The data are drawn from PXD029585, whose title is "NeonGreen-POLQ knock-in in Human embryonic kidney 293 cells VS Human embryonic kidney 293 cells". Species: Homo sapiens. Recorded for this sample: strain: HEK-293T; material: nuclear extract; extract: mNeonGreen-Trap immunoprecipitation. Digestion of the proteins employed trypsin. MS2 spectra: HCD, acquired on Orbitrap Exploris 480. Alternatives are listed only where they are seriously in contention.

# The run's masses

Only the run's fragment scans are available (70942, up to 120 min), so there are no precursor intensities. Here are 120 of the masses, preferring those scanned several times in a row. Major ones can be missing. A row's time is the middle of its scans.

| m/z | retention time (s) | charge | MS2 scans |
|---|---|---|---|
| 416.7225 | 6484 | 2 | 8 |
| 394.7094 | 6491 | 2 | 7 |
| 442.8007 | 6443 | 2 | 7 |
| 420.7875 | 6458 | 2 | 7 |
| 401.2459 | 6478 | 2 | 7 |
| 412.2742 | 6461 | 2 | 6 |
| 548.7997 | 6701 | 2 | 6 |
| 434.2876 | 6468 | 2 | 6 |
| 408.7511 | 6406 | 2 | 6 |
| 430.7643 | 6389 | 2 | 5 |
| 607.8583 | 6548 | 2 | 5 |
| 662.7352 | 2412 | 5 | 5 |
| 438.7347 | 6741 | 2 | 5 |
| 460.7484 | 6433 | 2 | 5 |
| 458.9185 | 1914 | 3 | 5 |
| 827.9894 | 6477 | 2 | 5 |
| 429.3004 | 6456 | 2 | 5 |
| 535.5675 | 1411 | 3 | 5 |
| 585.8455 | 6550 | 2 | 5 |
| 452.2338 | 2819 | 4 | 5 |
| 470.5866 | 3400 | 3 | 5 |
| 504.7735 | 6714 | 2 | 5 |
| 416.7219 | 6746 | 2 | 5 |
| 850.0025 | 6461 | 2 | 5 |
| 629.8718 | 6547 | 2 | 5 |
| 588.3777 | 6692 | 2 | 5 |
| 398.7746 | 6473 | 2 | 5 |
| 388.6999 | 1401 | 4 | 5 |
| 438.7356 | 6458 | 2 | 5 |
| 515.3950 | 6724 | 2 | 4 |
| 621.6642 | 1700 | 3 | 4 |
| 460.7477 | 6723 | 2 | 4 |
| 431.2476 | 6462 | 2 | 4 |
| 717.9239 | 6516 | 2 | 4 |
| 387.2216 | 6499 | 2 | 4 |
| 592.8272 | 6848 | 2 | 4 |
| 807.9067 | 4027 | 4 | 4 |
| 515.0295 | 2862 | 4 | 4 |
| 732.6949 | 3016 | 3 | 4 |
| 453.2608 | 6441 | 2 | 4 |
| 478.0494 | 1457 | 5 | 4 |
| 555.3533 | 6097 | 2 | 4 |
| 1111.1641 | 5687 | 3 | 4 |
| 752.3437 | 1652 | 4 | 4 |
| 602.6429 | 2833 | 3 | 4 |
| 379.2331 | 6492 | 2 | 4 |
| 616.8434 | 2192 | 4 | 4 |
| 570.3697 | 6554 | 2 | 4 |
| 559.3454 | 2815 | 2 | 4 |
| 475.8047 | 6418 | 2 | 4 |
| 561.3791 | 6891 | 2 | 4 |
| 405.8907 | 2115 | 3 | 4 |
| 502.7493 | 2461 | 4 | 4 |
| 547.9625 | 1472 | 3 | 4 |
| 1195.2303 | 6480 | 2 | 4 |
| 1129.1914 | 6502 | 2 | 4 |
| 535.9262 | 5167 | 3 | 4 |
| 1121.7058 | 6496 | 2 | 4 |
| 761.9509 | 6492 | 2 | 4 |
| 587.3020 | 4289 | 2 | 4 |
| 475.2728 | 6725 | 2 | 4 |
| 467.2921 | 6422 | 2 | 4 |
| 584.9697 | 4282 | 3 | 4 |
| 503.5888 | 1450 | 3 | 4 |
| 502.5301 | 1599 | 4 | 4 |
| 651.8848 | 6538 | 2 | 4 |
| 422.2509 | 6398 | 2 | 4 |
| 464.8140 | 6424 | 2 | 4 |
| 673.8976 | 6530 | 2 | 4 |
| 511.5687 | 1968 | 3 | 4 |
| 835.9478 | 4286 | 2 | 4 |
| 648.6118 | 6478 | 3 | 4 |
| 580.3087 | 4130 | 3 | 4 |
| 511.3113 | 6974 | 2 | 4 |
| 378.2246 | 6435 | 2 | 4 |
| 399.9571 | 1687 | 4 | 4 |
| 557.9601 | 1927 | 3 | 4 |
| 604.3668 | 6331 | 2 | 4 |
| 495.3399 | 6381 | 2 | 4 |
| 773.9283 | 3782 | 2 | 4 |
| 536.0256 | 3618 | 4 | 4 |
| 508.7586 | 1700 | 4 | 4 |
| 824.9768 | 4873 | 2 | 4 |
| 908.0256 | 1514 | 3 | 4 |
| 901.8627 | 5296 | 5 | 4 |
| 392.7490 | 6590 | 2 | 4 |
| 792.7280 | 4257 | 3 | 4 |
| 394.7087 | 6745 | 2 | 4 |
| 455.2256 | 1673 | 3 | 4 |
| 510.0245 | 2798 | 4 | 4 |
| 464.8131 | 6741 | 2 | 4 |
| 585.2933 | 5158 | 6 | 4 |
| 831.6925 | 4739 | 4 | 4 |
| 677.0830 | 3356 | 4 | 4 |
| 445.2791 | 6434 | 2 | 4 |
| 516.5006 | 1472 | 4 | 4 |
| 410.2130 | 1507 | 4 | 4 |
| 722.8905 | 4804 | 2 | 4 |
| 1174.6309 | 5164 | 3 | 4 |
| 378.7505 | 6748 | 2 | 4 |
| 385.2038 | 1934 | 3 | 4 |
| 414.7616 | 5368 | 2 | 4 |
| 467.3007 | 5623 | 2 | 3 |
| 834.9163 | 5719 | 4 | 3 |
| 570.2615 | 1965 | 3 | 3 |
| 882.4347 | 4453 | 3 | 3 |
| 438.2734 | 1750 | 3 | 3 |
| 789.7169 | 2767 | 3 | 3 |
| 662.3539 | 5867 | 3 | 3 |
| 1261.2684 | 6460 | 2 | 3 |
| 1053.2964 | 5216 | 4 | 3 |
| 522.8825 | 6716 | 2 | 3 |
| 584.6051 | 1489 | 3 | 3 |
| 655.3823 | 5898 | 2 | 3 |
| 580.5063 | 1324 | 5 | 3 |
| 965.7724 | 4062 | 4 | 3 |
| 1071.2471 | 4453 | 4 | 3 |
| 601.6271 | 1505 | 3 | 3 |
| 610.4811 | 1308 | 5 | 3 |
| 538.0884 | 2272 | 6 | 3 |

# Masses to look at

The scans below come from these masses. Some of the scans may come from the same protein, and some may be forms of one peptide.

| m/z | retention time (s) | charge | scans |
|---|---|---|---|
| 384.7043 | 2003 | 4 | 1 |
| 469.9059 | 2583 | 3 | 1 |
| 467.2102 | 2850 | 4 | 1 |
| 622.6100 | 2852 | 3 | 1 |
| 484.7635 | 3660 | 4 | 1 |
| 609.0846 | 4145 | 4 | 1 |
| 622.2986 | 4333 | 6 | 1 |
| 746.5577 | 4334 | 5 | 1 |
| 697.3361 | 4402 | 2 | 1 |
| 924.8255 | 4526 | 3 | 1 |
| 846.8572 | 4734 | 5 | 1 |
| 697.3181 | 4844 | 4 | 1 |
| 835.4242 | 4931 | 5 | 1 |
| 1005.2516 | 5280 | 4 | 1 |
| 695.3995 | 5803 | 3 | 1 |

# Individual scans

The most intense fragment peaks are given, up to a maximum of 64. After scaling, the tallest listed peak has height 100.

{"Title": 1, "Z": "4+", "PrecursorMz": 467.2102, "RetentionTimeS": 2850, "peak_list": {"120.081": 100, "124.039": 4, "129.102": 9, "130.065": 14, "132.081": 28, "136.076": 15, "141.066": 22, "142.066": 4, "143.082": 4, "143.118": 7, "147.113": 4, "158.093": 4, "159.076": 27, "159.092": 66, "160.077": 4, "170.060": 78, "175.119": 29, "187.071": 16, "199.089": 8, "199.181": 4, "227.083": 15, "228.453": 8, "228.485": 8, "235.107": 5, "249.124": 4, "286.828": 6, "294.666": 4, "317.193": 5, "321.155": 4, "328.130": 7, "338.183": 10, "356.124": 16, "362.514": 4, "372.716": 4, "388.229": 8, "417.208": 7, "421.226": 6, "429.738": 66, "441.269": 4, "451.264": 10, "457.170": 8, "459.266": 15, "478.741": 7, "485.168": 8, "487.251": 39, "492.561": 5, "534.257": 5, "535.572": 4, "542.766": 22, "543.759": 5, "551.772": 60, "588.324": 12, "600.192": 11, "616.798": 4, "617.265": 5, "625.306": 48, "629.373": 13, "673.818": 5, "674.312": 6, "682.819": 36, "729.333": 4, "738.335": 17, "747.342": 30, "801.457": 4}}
Likeliest peptide: WGEEDFEDNRHLYR
Chance of being right: 0.99
From: DEP domain-containing protein 1B (DEPDC1B, Q8WUY9)
Ions assigned: [(175.119, "y1+ +R"), (338.183, "y2+ +Y"), (451.264, "y3+ +L"), (588.324, "y4+ +H"), (294.666, "y4++"), (372.716, "y5++ +R"), (429.738, "y6++ +N"), (286.828, "y6+++"), (487.251, "y7++ +D"), (551.772, "y8++ +E"), (625.306, "y9++ +F"), (417.208, "y9+++"), (682.819, "y10++ +D"), (747.342, "y11++ +E"), (158.093, "y1-NH3+"), (321.155, "y2-NH3+"), (421.226, "y6-NH3++"), (478.741, "y7-NH3++"), (542.766, "y8-H2O++"), (616.798, "y9-NH3++"), (673.818, "y10-H2O++"), (674.312, "y10-NH3++"), (738.335, "y11-H2O++"), (159.076, "internal GE-CO"), (187.071, "internal GE"), (120.081, "F immonium"), (136.076, "Y immonium"), (159.092, "W immonium")]

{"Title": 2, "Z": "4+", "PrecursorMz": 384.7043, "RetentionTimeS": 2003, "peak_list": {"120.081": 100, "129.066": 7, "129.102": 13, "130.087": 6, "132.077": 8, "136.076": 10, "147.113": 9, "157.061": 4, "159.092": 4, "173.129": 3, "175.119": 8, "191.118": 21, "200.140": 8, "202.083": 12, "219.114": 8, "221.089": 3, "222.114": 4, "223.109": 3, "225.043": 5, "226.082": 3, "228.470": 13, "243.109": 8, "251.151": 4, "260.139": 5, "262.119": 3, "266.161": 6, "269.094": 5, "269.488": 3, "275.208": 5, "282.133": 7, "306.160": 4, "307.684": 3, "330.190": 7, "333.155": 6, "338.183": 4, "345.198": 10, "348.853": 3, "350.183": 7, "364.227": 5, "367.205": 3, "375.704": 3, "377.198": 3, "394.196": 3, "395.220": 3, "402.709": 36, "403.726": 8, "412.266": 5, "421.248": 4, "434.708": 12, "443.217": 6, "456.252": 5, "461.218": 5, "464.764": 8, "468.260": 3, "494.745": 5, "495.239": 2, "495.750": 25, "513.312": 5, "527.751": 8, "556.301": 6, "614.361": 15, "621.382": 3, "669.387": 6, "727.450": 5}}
Likeliest peptide: AFNQFSNLTTHKK
Chance of being right: 0.99
From: Zinc finger protein 675 (ZNF675, Q8TD23)
Ions assigned: [(147.113, "y1+ +K"), (275.208, "y2+ +K"), (412.266, "y3+ +H"), (513.312, "y4+ +T"), (614.361, "y5+ +T"), (307.684, "y5++"), (727.450, "y6+ +L"), (364.227, "y6++"), (421.248, "y7++ +N"), (464.764, "y8++ +S"), (219.114, "b2+ +AF"), (333.155, "b3+ +N"), (461.218, "b4+ +Q"), (129.102, "y1-H2O+"), (130.087, "y1-NH3+"), (456.252, "y8-NH3++"), (191.118, "a2+"), (202.083, "internal SN"), (243.109, "internal NQ"), (262.119, "internal FN"), (266.161, "internal HK"), (468.260, "internal TTHK"), (120.081, "F immonium")]

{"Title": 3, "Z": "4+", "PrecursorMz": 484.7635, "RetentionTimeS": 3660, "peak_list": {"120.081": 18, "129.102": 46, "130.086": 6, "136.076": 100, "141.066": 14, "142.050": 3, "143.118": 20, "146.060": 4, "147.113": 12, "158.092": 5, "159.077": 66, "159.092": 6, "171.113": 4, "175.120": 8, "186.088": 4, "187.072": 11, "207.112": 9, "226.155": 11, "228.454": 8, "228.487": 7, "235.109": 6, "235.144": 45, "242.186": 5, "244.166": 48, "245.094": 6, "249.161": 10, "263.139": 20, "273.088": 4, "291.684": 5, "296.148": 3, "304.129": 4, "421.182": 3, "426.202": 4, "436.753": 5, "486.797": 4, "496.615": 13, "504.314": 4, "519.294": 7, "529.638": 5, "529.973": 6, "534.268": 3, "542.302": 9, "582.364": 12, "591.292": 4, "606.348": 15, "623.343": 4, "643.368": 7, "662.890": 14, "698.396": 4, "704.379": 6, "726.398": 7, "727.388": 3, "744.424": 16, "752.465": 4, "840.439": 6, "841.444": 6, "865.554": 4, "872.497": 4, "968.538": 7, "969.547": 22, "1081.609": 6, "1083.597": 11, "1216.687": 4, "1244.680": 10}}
Likeliest peptide: DAYVYLKNPPRDFLPK
Chance of being right: 0.99
From: MICOS complex subunit MIC27 (APOOL, Q6UXV4)
Ions assigned: [(147.113, "y1+ +K"), (244.166, "y2+ +P"), (504.314, "y4+ +FL"), (872.497, "y7+ +PRD"), (436.753, "y7++"), (969.547, "y8+ +P"), (1083.597, "y9+ +N"), (542.302, "y9++"), (606.348, "y10++ +K"), (662.890, "y11++ +L"), (744.424, "y12++ +Y"), (496.615, "y12+++"), (529.638, "y13+++ +V"), (187.072, "b2+ +DA"), (129.102, "y1-H2O+"), (130.086, "y1-NH3+"), (226.155, "y2-H2O+"), (159.077, "a2+"), (207.112, "internal AY-CO"), (235.109, "internal AY"), (235.144, "internal YV-CO"), (242.186, "internal LK"), (263.139, "internal YV"), (426.202, "internal YVY"), (519.294, "internal YLKN"), (120.081, "F immonium"), (136.076, "Y immonium"), (529.973, "y13+++ M+1")]

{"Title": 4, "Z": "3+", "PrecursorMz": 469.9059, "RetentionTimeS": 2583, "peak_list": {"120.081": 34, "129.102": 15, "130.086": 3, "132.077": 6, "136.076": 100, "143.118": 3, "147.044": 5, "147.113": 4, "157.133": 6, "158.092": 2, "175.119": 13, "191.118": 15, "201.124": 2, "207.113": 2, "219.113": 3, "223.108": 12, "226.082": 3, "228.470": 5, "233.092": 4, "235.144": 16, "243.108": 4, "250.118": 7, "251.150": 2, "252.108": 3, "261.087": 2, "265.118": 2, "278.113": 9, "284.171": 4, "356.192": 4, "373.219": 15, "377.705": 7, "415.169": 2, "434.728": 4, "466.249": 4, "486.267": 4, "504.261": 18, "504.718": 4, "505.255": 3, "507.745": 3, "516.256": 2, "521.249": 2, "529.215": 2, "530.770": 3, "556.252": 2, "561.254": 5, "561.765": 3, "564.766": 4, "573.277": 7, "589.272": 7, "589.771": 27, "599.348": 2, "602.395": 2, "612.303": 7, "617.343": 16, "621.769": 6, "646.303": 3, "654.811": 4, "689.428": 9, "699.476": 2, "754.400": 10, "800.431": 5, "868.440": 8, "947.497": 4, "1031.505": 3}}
Against scan 2, this peptide measures about 128.09 Da lighter. Recurring here: that scan's b2+ and y1+. Shifted by that mass: that scan's y3+ to 284.171 (y2+ here), y5+ to 486.267 (y4+ here), y6+ to 599.348 (y5+ here).
Likeliest peptide: AFNQFSNLTTHK
Chance of being right: 0.99
From: Zinc finger protein 675 (ZNF675, Q8TD23) (or a close relative)
Ions assigned: [(147.113, "y1+ +K"), (284.171, "y2+ +H"), (486.267, "y4+ +TT"), (599.348, "y5+ +L"), (800.431, "y7+ +SN"), (947.497, "y8+ +F"), (219.113, "b2+ +AF"), (129.102, "y1-H2O+"), (130.086, "y1-NH3+"), (191.118, "a2+"), (120.081, "F immonium")]

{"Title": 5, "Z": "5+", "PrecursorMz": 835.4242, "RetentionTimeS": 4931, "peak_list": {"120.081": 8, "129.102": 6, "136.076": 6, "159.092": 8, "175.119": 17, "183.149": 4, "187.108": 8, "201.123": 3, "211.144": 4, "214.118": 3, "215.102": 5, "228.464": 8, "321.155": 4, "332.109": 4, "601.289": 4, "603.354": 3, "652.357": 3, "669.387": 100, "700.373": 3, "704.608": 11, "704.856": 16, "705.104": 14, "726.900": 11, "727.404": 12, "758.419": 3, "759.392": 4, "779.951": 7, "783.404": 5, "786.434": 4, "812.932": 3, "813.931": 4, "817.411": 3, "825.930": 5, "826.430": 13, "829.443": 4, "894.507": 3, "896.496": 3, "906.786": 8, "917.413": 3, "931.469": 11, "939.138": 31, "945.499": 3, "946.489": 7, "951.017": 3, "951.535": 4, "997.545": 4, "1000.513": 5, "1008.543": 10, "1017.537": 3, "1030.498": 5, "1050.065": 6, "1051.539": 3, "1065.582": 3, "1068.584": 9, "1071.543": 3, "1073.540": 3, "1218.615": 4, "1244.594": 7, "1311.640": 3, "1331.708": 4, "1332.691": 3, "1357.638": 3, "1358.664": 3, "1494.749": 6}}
Likeliest peptide: DVIKFPEWNDLPPGTSQENIPVRPVVMNSEMWYKR selected as M+1
Chance of being right: 0.75
Close rivals: DVIKFPEWNDLPPGTSQEN[Deamidated]IPVRPVVMNSEMWYKR 0.10; something unlisted 0.15
Deamidation and a 13C precursor both add about 1 Da.
From: DEP domain-containing protein 1B (DEPDC1B, Q8WUY9)
Ions assigned (top candidate): [(175.119, "y1+ +R"), (652.357, "y4+ +WYK"), (783.404, "y5+ +M"), (946.489, "y15++"), (906.786, "y23+++"), (939.138, "y24+++ +P"), (215.102, "b2+ +DV"), (603.354, "b5+ +IKF"), (829.443, "b7+ +PE"), (1244.594, "b10+ +WND"), (1051.539, "y17-NH3++"), (187.108, "a2+"), (120.081, "F immonium"), (136.076, "Y immonium"), (159.092, "W immonium")]

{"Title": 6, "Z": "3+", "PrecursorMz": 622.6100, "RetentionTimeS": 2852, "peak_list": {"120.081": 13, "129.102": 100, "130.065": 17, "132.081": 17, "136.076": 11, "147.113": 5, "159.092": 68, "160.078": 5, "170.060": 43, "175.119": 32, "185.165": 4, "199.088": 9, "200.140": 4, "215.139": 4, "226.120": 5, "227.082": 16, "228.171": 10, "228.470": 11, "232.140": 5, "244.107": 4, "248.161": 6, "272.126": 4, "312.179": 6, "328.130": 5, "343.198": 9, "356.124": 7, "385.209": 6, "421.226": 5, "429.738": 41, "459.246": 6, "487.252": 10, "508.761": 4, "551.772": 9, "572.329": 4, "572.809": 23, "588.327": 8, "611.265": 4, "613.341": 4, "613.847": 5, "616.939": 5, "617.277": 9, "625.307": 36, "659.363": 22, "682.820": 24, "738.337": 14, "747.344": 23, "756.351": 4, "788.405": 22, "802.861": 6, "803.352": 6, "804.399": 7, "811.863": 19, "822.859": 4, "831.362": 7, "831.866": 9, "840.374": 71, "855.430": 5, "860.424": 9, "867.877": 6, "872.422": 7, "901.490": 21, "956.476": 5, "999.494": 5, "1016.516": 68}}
The same neutral mass as scan 1, in a different charge state and at about the same time. The peaks in common include that scan's y1+, y4+, y6++, y7++, y8++, y9++, y10++ and y11++.
Likeliest peptide: WGEEDFEDNRHLYR
Chance of being right: 0.99
From: DEP domain-containing protein 1B (DEPDC1B, Q8WUY9)
Ions assigned: [(175.119, "y1+ +R"), (588.327, "y4+ +HLY"), (429.738, "y6++ +NR"), (487.252, "y7++ +D"), (551.772, "y8++ +E"), (625.307, "y9++ +F"), (682.820, "y10++ +D"), (747.344, "y11++ +E"), (811.863, "y12++ +E"), (840.374, "y13++ +G"), (244.107, "b2+ +WG"), (421.226, "y6-NH3++"), (956.476, "y7-NH3+"), (738.337, "y11-H2O++"), (802.861, "y12-H2O++"), (803.352, "y12-NH3++"), (831.362, "y13-H2O++"), (831.866, "y13-NH3++"), (616.939, "precursor-NH3+++"), (120.081, "F immonium"), (136.076, "Y immonium"), (159.092, "W immonium"), (617.277, "precursor-NH3+++ M+1")]

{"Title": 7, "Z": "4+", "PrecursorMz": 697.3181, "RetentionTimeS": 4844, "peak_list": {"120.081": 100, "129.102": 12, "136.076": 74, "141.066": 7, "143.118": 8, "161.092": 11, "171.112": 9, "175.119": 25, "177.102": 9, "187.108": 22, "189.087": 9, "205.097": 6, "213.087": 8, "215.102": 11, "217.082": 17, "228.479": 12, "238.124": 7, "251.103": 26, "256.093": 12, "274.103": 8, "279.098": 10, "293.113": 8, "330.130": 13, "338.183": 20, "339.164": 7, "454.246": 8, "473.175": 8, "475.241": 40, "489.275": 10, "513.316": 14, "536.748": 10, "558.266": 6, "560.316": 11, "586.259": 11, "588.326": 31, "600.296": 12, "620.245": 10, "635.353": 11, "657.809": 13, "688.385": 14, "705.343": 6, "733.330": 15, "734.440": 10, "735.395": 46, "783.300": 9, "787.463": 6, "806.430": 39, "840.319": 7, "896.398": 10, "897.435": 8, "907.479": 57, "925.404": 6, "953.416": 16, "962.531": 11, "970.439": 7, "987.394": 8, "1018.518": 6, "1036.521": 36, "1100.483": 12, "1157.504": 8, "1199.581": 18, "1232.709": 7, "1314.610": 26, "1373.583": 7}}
Likeliest peptide: LGDYHFYGFGTDVDYETAFIHYR
Chance of being right: 0.99
From: Protein sel-1 homolog 1 (SEL1L, Q9UBV2)
Ions assigned: [(175.119, "y1+ +R"), (338.183, "y2+ +Y"), (475.241, "y3+ +H"), (238.124, "y3++"), (588.326, "y4+ +I"), (735.395, "y5+ +F"), (806.430, "y6+ +A"), (907.479, "y7+ +T"), (454.246, "y7++"), (1036.521, "y8+ +E"), (1199.581, "y9+ +Y"), (600.296, "y9++"), (1314.610, "y10+ +D"), (657.809, "y10++"), (171.112, "b2+ +LG"), (586.259, "b5+ +DYH"), (733.330, "b6+ +F"), (896.398, "b7+ +Y"), (953.416, "b8+ +G"), (1100.483, "b9+ +F"), (1157.504, "b10+ +G"), (1373.583, "b12+ +TD"), (1018.518, "y8-H2O+"), (143.118, "a2+"), (558.266, "a5+"), (177.102, "internal GF-CO"), (187.108, "internal DV-CO"), (189.087, "internal TD-CO"), (205.097, "internal GF"), (215.102, "internal DV"), (217.082, "internal TD"), (251.103, "internal DY-CO"), (256.093, "internal GTD-H2O"), (274.103, "internal GTD"), (279.098, "internal DY"), (293.113, "internal YE"), (330.130, "internal DVD"), (473.175, "internal GDYH"), (120.081, "F immonium"), (136.076, "Y immonium")]

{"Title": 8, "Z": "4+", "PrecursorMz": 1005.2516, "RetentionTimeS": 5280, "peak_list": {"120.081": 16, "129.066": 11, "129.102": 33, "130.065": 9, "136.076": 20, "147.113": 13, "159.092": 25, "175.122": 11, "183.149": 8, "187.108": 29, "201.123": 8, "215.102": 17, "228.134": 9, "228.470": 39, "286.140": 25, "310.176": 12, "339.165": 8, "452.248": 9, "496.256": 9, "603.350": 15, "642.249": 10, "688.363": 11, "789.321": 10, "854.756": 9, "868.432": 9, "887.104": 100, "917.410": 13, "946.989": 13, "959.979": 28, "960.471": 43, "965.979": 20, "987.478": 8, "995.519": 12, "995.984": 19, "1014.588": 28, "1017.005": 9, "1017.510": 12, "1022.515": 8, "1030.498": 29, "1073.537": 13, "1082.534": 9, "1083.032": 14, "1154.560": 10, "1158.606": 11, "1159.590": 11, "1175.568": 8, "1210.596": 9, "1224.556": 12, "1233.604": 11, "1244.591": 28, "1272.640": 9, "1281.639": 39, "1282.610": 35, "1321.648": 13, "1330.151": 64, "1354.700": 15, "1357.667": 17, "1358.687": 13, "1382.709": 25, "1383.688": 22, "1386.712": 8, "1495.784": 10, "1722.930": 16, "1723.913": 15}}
Likeliest peptide: DVIKFPEWNDLPPGTSQENIPVRPVVMNSEMWYK selected as M+2
Chance of being right: 0.90
From: DEP domain-containing protein 1B (DEPDC1B, Q8WUY9)
Ions assigned: [(147.113, "y1+ +K"), (310.176, "y2+ +Y"), (496.256, "y3+ +W"), (868.432, "y14++"), (1281.639, "y22++"), (854.756, "y22+++"), (1330.151, "y23++ +P"), (887.104, "y23+++"), (215.102, "b2+ +DV"), (603.350, "b5+ +IKF"), (1244.591, "b10+"), (1357.667, "b11+ +L"), (129.102, "y1-H2O+"), (1321.648, "y23-NH3++"), (187.108, "a2+"), (642.249, "internal PEWND"), (120.081, "F immonium"), (136.076, "Y immonium"), (159.092, "W immonium")]

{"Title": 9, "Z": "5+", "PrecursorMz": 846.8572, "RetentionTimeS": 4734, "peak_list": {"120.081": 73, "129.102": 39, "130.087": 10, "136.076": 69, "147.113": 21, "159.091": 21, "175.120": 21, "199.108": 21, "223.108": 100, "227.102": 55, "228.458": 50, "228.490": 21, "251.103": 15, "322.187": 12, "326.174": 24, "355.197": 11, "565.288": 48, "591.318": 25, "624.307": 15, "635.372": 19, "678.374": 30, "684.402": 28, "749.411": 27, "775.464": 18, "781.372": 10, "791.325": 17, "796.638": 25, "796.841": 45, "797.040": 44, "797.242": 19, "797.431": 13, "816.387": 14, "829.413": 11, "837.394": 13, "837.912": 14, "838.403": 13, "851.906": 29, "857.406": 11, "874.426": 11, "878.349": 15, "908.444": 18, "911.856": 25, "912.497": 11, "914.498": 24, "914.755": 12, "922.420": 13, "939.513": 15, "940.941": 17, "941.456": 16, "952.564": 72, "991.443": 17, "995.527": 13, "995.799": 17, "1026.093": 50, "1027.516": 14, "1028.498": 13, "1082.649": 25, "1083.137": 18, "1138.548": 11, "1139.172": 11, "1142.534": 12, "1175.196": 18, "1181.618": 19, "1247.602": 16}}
Likeliest peptide: SYPEVYQERFPTPESAALLFPEKPKPKPQLLMWALK selected as M+1
Chance of being right: 0.60
Close rivals: something unlisted 0.40
From: DEP domain-containing protein 1B (DEPDC1B, Q8WUY9), if the peptide is right
Ions assigned: [(147.113, "y1+ +K"), (775.464, "y13++"), (952.564, "y16++ +PEK"), (635.372, "y16+++"), (1026.093, "y17++ +F"), (684.402, "y17+++"), (1082.649, "y18++ +L"), (1139.172, "y19++ +L"), (796.638, "y34^5"), (251.103, "b2+ +SY"), (129.102, "y1-H2O+"), (130.087, "y1-NH3+"), (223.108, "a2+"), (326.174, "internal PEV"), (355.197, "internal PEK"), (120.081, "F immonium"), (136.076, "Y immonium"), (159.091, "W immonium"), (796.841, "y34^5 M+1"), (797.040, "y34^5 M+2"), (797.242, "y34^5 M+3")]

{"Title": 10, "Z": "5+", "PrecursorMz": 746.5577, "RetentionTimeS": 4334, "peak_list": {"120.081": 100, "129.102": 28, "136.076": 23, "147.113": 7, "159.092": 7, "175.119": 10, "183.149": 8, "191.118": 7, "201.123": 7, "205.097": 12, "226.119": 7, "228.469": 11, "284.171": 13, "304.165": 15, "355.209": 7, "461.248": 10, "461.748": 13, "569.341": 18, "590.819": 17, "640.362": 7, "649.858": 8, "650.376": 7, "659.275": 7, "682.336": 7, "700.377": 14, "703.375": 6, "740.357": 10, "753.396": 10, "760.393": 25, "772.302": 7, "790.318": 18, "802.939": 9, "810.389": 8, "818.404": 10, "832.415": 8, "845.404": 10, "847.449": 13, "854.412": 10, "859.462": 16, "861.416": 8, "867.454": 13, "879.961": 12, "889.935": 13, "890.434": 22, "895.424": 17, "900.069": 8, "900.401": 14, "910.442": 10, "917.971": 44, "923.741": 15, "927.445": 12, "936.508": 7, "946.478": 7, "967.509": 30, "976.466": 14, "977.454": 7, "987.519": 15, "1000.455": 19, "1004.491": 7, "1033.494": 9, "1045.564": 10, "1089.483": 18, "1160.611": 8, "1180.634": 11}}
Likeliest peptide: FADTHSMPLFETSAKNPNDNDHVEAIFMTLAHK
Chance of being right: 0.99
From: Ras-related protein Rab-33B (RAB33B, Q9H082)
Ions assigned: [(147.113, "y1+ +K"), (284.171, "y2+ +H"), (355.209, "y3+ +A"), (569.341, "y5+ +TL"), (700.377, "y6+ +M"), (847.449, "y7+ +F"), (1160.611, "y10+ +EAI"), (976.466, "y17++"), (1033.494, "y18++ +N"), (818.404, "y22+++"), (861.416, "y23+++ +E"), (910.442, "y24+++ +F"), (659.275, "b6+"), (790.318, "b7+ +M"), (1000.455, "b9+ +PL"), (900.069, "b24+++"), (923.741, "b25+++ +A"), (129.102, "y1-H2O+"), (772.302, "b7-H2O+"), (191.118, "a2+"), (120.081, "F immonium"), (900.401, "b24+++ M+1")]

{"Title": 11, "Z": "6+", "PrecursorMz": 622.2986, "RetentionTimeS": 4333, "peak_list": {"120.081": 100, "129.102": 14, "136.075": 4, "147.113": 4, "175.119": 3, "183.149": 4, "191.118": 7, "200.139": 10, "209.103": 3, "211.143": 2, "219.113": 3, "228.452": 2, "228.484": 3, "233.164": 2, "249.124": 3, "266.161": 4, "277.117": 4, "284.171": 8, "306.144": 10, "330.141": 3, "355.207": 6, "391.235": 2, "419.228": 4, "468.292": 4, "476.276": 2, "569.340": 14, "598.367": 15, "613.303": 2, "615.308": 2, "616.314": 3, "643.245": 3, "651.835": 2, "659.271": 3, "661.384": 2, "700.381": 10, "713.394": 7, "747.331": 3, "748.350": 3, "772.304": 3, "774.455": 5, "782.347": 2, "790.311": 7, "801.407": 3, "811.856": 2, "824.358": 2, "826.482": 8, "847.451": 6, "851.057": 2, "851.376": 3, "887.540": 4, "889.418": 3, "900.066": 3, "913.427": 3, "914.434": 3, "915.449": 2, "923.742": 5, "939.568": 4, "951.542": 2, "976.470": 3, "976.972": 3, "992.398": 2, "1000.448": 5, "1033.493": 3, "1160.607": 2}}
Same neutral mass as scan 10, in a different charge state and at about the same time. The peaks in common include scan 10's y2+, y3+, y5+, y6+, y7+, y10+, y17++ and y18++.
Likeliest peptide: FADTHSMPLFETSAKNPNDNDHVEAIFMTLAHK
Chance of being right: 0.99
From: Ras-related protein Rab-33B (RAB33B, Q9H082)
Ions assigned: [(147.113, "y1+ +K"), (284.171, "y2+ +H"), (355.207, "y3+ +A"), (468.292, "y4+ +L"), (569.340, "y5+ +T"), (700.381, "y6+ +M"), (847.451, "y7+ +F"), (1160.607, "y10+ +EAI"), (976.470, "y17++"), (1033.493, "y18++ +N"), (219.113, "b2+ +FA"), (659.271, "b6+"), (330.141, "b6++"), (790.311, "b7+ +M"), (1000.448, "b9+ +PL"), (889.418, "b16++"), (900.066, "b24+++"), (923.742, "b25+++ +A"), (129.102, "y1-H2O+"), (266.161, "y2-H2O+"), (772.304, "b7-H2O+"), (191.118, "a2+"), (306.144, "a3+"), (183.149, "internal PL-CO"), (200.139, "internal AK"), (209.103, "internal AH"), (211.143, "internal PL"), (249.124, "internal FE-CO"), (277.117, "internal FE"), (120.081, "F immonium"), (976.972, "y17++ M+1")]

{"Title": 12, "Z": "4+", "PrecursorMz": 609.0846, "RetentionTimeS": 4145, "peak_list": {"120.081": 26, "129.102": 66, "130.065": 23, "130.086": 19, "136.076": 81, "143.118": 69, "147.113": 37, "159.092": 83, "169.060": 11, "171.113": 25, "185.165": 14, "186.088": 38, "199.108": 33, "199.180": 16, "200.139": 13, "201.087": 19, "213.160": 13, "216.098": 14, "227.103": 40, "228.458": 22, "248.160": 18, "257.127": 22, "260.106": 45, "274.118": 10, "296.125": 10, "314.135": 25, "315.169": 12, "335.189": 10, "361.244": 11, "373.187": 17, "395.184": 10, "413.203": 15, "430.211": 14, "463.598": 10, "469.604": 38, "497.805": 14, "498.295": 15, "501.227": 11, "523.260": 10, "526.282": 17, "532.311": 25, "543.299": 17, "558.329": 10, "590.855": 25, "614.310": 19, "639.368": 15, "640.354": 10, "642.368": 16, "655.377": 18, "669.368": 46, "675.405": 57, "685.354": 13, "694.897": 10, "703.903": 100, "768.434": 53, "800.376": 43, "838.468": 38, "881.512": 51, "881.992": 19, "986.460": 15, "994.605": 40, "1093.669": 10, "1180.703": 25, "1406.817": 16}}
Likeliest peptide: GIMQLVGQAEPESVLLVHGEAKK
Chance of being right: 0.99
From: Integrator complex subunit 11 (INTS11, Q5TA45)
Ions assigned: [(147.113, "y1+ +K"), (532.311, "y5+"), (669.368, "y6+ +H"), (335.189, "y6++"), (768.434, "y7+ +V"), (881.512, "y8+ +L"), (994.605, "y9+ +L"), (497.805, "y9++"), (1093.669, "y10+ +V"), (1180.703, "y11+ +S"), (590.855, "y11++"), (655.377, "y12++ +E"), (1406.817, "y13+ +P"), (703.903, "y13++"), (469.604, "y13+++"), (171.113, "b2+ +GI"), (430.211, "b4+ +MQ"), (543.299, "b5+ +L"), (642.368, "b6+ +V"), (129.102, "y1-H2O+"), (130.086, "y1-NH3+"), (694.897, "y13-H2O++"), (143.118, "a2+"), (185.165, "internal LV-CO"), (186.088, "internal GQ"), (199.108, "internal EP-CO"), (200.139, "internal AK"), (201.087, "internal AE"), (213.160, "internal LV"), (227.103, "internal EP"), (257.127, "internal GQA"), (260.106, "internal MQ"), (296.125, "internal PES-H2O"), (314.135, "internal PES"), (413.203, "internal PESV"), (639.368, "internal PESVLL")]
Apparently also in the isolation window: KEENLADWYSQVITK (3+), giving y2+ 248.160, y3+ 361.244, b4+ 501.227, b5+ 614.310, y6+ 675.405, b6+ 685.354, b7+ 800.376, y7+ 838.468, b8+ 986.460

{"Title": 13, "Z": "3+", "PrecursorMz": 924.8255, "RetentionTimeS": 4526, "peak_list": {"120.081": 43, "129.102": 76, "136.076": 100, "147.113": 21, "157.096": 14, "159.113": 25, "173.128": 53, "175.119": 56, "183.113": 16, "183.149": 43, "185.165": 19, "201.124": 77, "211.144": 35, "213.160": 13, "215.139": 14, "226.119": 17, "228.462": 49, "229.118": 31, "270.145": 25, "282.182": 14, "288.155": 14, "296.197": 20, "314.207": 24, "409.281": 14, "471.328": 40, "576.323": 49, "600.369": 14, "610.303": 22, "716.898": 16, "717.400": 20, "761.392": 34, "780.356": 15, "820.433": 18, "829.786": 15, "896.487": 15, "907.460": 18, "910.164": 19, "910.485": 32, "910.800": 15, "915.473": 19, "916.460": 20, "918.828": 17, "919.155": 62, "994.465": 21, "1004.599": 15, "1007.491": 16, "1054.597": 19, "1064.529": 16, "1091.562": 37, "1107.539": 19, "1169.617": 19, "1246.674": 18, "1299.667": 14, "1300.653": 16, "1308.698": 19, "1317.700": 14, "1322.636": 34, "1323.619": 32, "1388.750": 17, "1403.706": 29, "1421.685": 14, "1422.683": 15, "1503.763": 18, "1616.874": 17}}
Likeliest peptide: ISVNSNNVQSLLDAANQYQIEPVKK
Chance of being right: 0.90
From: Kelch-like protein 7 (KLHL7, Q8IXQ5)
Ions assigned: [(147.113, "y1+ +K"), (471.328, "y4+ +PVK"), (600.369, "y5+ +E"), (1246.674, "y10+"), (1317.700, "y11+ +A"), (1388.750, "y12+ +A"), (1503.763, "y13+ +D"), (1616.874, "y14+ +L"), (201.124, "b2+ +IS"), (129.102, "y1-H2O+"), (183.113, "b2-H2O+"), (282.182, "b3-H2O+"), (173.128, "a2+"), (918.828, "precursor-H2O+++"), (919.155, "precursor-NH3+++"), (296.197, "internal SLL-H2O"), (314.207, "internal SLL"), (136.076, "Y immonium")]

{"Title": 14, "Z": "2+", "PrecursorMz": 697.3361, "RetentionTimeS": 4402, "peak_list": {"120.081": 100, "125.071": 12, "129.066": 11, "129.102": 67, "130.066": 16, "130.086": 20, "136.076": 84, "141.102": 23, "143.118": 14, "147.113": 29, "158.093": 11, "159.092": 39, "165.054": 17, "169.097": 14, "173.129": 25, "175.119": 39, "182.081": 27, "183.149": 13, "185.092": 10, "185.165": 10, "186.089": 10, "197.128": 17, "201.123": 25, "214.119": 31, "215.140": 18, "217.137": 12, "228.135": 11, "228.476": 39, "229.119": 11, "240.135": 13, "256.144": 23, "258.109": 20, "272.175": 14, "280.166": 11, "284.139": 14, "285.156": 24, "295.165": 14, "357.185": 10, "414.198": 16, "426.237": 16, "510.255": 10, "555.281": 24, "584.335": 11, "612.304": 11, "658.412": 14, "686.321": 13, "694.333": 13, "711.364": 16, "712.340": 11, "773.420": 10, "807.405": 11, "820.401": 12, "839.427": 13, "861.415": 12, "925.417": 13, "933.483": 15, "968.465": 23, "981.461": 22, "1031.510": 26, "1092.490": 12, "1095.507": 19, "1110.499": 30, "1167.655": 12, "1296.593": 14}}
Likeliest peptide: VNAEPTVQEMIY
Chance of being right: 0.99
From: Isoform 2 of Zinc finger protein ZIC 3 (ZIC3, O60481-2)
Ions assigned: [(182.081, "y1+ +Y"), (295.165, "y2+ +I"), (214.119, "b2+ +VN"), (285.156, "b3+ +A"), (414.198, "b4+ +E"), (612.304, "b6+ +PT"), (711.364, "b7+ +V"), (839.427, "b8+ +Q"), (968.465, "b9+ +E"), (1092.490, "y9-NH3+"), (426.237, "internal PTVQ"), (555.281, "internal PTVQE"), (686.321, "internal PTVQEM"), (136.076, "Y immonium")]

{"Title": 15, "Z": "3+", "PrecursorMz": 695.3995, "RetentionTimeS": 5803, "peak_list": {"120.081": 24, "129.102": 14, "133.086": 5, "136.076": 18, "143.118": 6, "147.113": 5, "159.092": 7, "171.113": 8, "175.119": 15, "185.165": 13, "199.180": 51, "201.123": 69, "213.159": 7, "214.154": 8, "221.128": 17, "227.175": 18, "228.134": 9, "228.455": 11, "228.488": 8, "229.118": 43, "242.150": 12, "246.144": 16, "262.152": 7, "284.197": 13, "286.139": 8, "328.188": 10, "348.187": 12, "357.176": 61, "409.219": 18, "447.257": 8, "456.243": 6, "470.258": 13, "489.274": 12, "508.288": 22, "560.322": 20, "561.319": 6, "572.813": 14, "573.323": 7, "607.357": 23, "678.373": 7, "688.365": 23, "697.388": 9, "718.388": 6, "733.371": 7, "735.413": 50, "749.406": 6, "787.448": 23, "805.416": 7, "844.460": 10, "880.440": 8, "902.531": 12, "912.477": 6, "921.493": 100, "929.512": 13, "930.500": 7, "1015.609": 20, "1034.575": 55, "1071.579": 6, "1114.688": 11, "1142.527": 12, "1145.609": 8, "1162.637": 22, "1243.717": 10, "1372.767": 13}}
Likeliest peptide: ILGLDSLEEVLDVKLVNSK
Chance of being right: 0.99
From: DEP domain-containing protein 1B (DEPDC1B, Q8WUY9)
Ions assigned: [(147.113, "y1+ +K"), (348.187, "y3+ +NS"), (447.257, "y4+ +V"), (902.531, "y8+"), (1015.609, "y9+ +L"), (1114.688, "y10+ +V"), (1243.717, "y11+ +E"), (1372.767, "y12+ +E"), (844.460, "y15++ +DSL"), (929.512, "y17++ +GL"), (227.175, "b2+ +IL"), (284.197, "b3+ +G"), (129.102, "y1-H2O+"), (678.373, "y12-NH3++"), (199.180, "a2+")]

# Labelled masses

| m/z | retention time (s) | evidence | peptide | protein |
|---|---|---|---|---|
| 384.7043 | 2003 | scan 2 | AFNQFSNLTTHKK | ZNF675 |
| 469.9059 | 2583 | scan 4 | AFNQFSNLTTHK | ZNF675 (or a close relative) |
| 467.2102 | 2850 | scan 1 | WGEEDFEDNRHLYR | DEPDC1B |
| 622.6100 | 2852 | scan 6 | WGEEDFEDNRHLYR | DEPDC1B |
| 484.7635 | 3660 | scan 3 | DAYVYLKNPPRDFLPK | APOOL |
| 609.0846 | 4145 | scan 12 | GIMQLVGQAEPESVLLVHGEAKK | INTS11 |
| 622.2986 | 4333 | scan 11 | FADTHSMPLFETSAKNPNDNDHVEAIFMTLAHK | RAB33B |
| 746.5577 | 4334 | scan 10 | FADTHSMPLFETSAKNPNDNDHVEAIFMTLAHK | RAB33B |
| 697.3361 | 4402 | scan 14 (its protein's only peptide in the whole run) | VNAEPTVQEMIY | ZIC3 (rests on one peptide) |
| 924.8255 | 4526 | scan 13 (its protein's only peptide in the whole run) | ISVNSNNVQSLLDAANQYQIEPVKK | KLHL7 (rests on one peptide) |
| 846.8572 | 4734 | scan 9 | SYPEVYQERFPTPESAALLFPEKPKPKPQLLMWALK selected as M+1 (uncertain) | DEPDC1B, if the peptide is right |
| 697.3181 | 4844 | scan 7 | LGDYHFYGFGTDVDYETAFIHYR | SEL1L |
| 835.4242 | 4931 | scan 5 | DVIKFPEWNDLPPGTSQENIPVRPVVMNSEMWYKR selected as M+1 (uncertain) | DEPDC1B |
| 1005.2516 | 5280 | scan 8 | DVIKFPEWNDLPPGTSQENIPVRPVVMNSEMWYK selected as M+2 | DEPDC1B |
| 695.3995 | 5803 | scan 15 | ILGLDSLEEVLDVKLVNSK | DEPDC1B |

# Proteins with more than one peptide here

- Scans 1, 5, 6, 8 and 15: 4 peptides of DEP domain-containing protein 1B (DEPDC1B, Q8WUY9). These scans cover residues 92-105, 124-158 and 197-215 of its 529 residues. Scan 9 may belong here too.
- Scans 2 and 4: 2 peptides of Zinc finger protein 675 (ZNF675, Q8TD23). These scans cover residues 292-304 of its 568 residues. 1 of the peptides could also come from a close relative.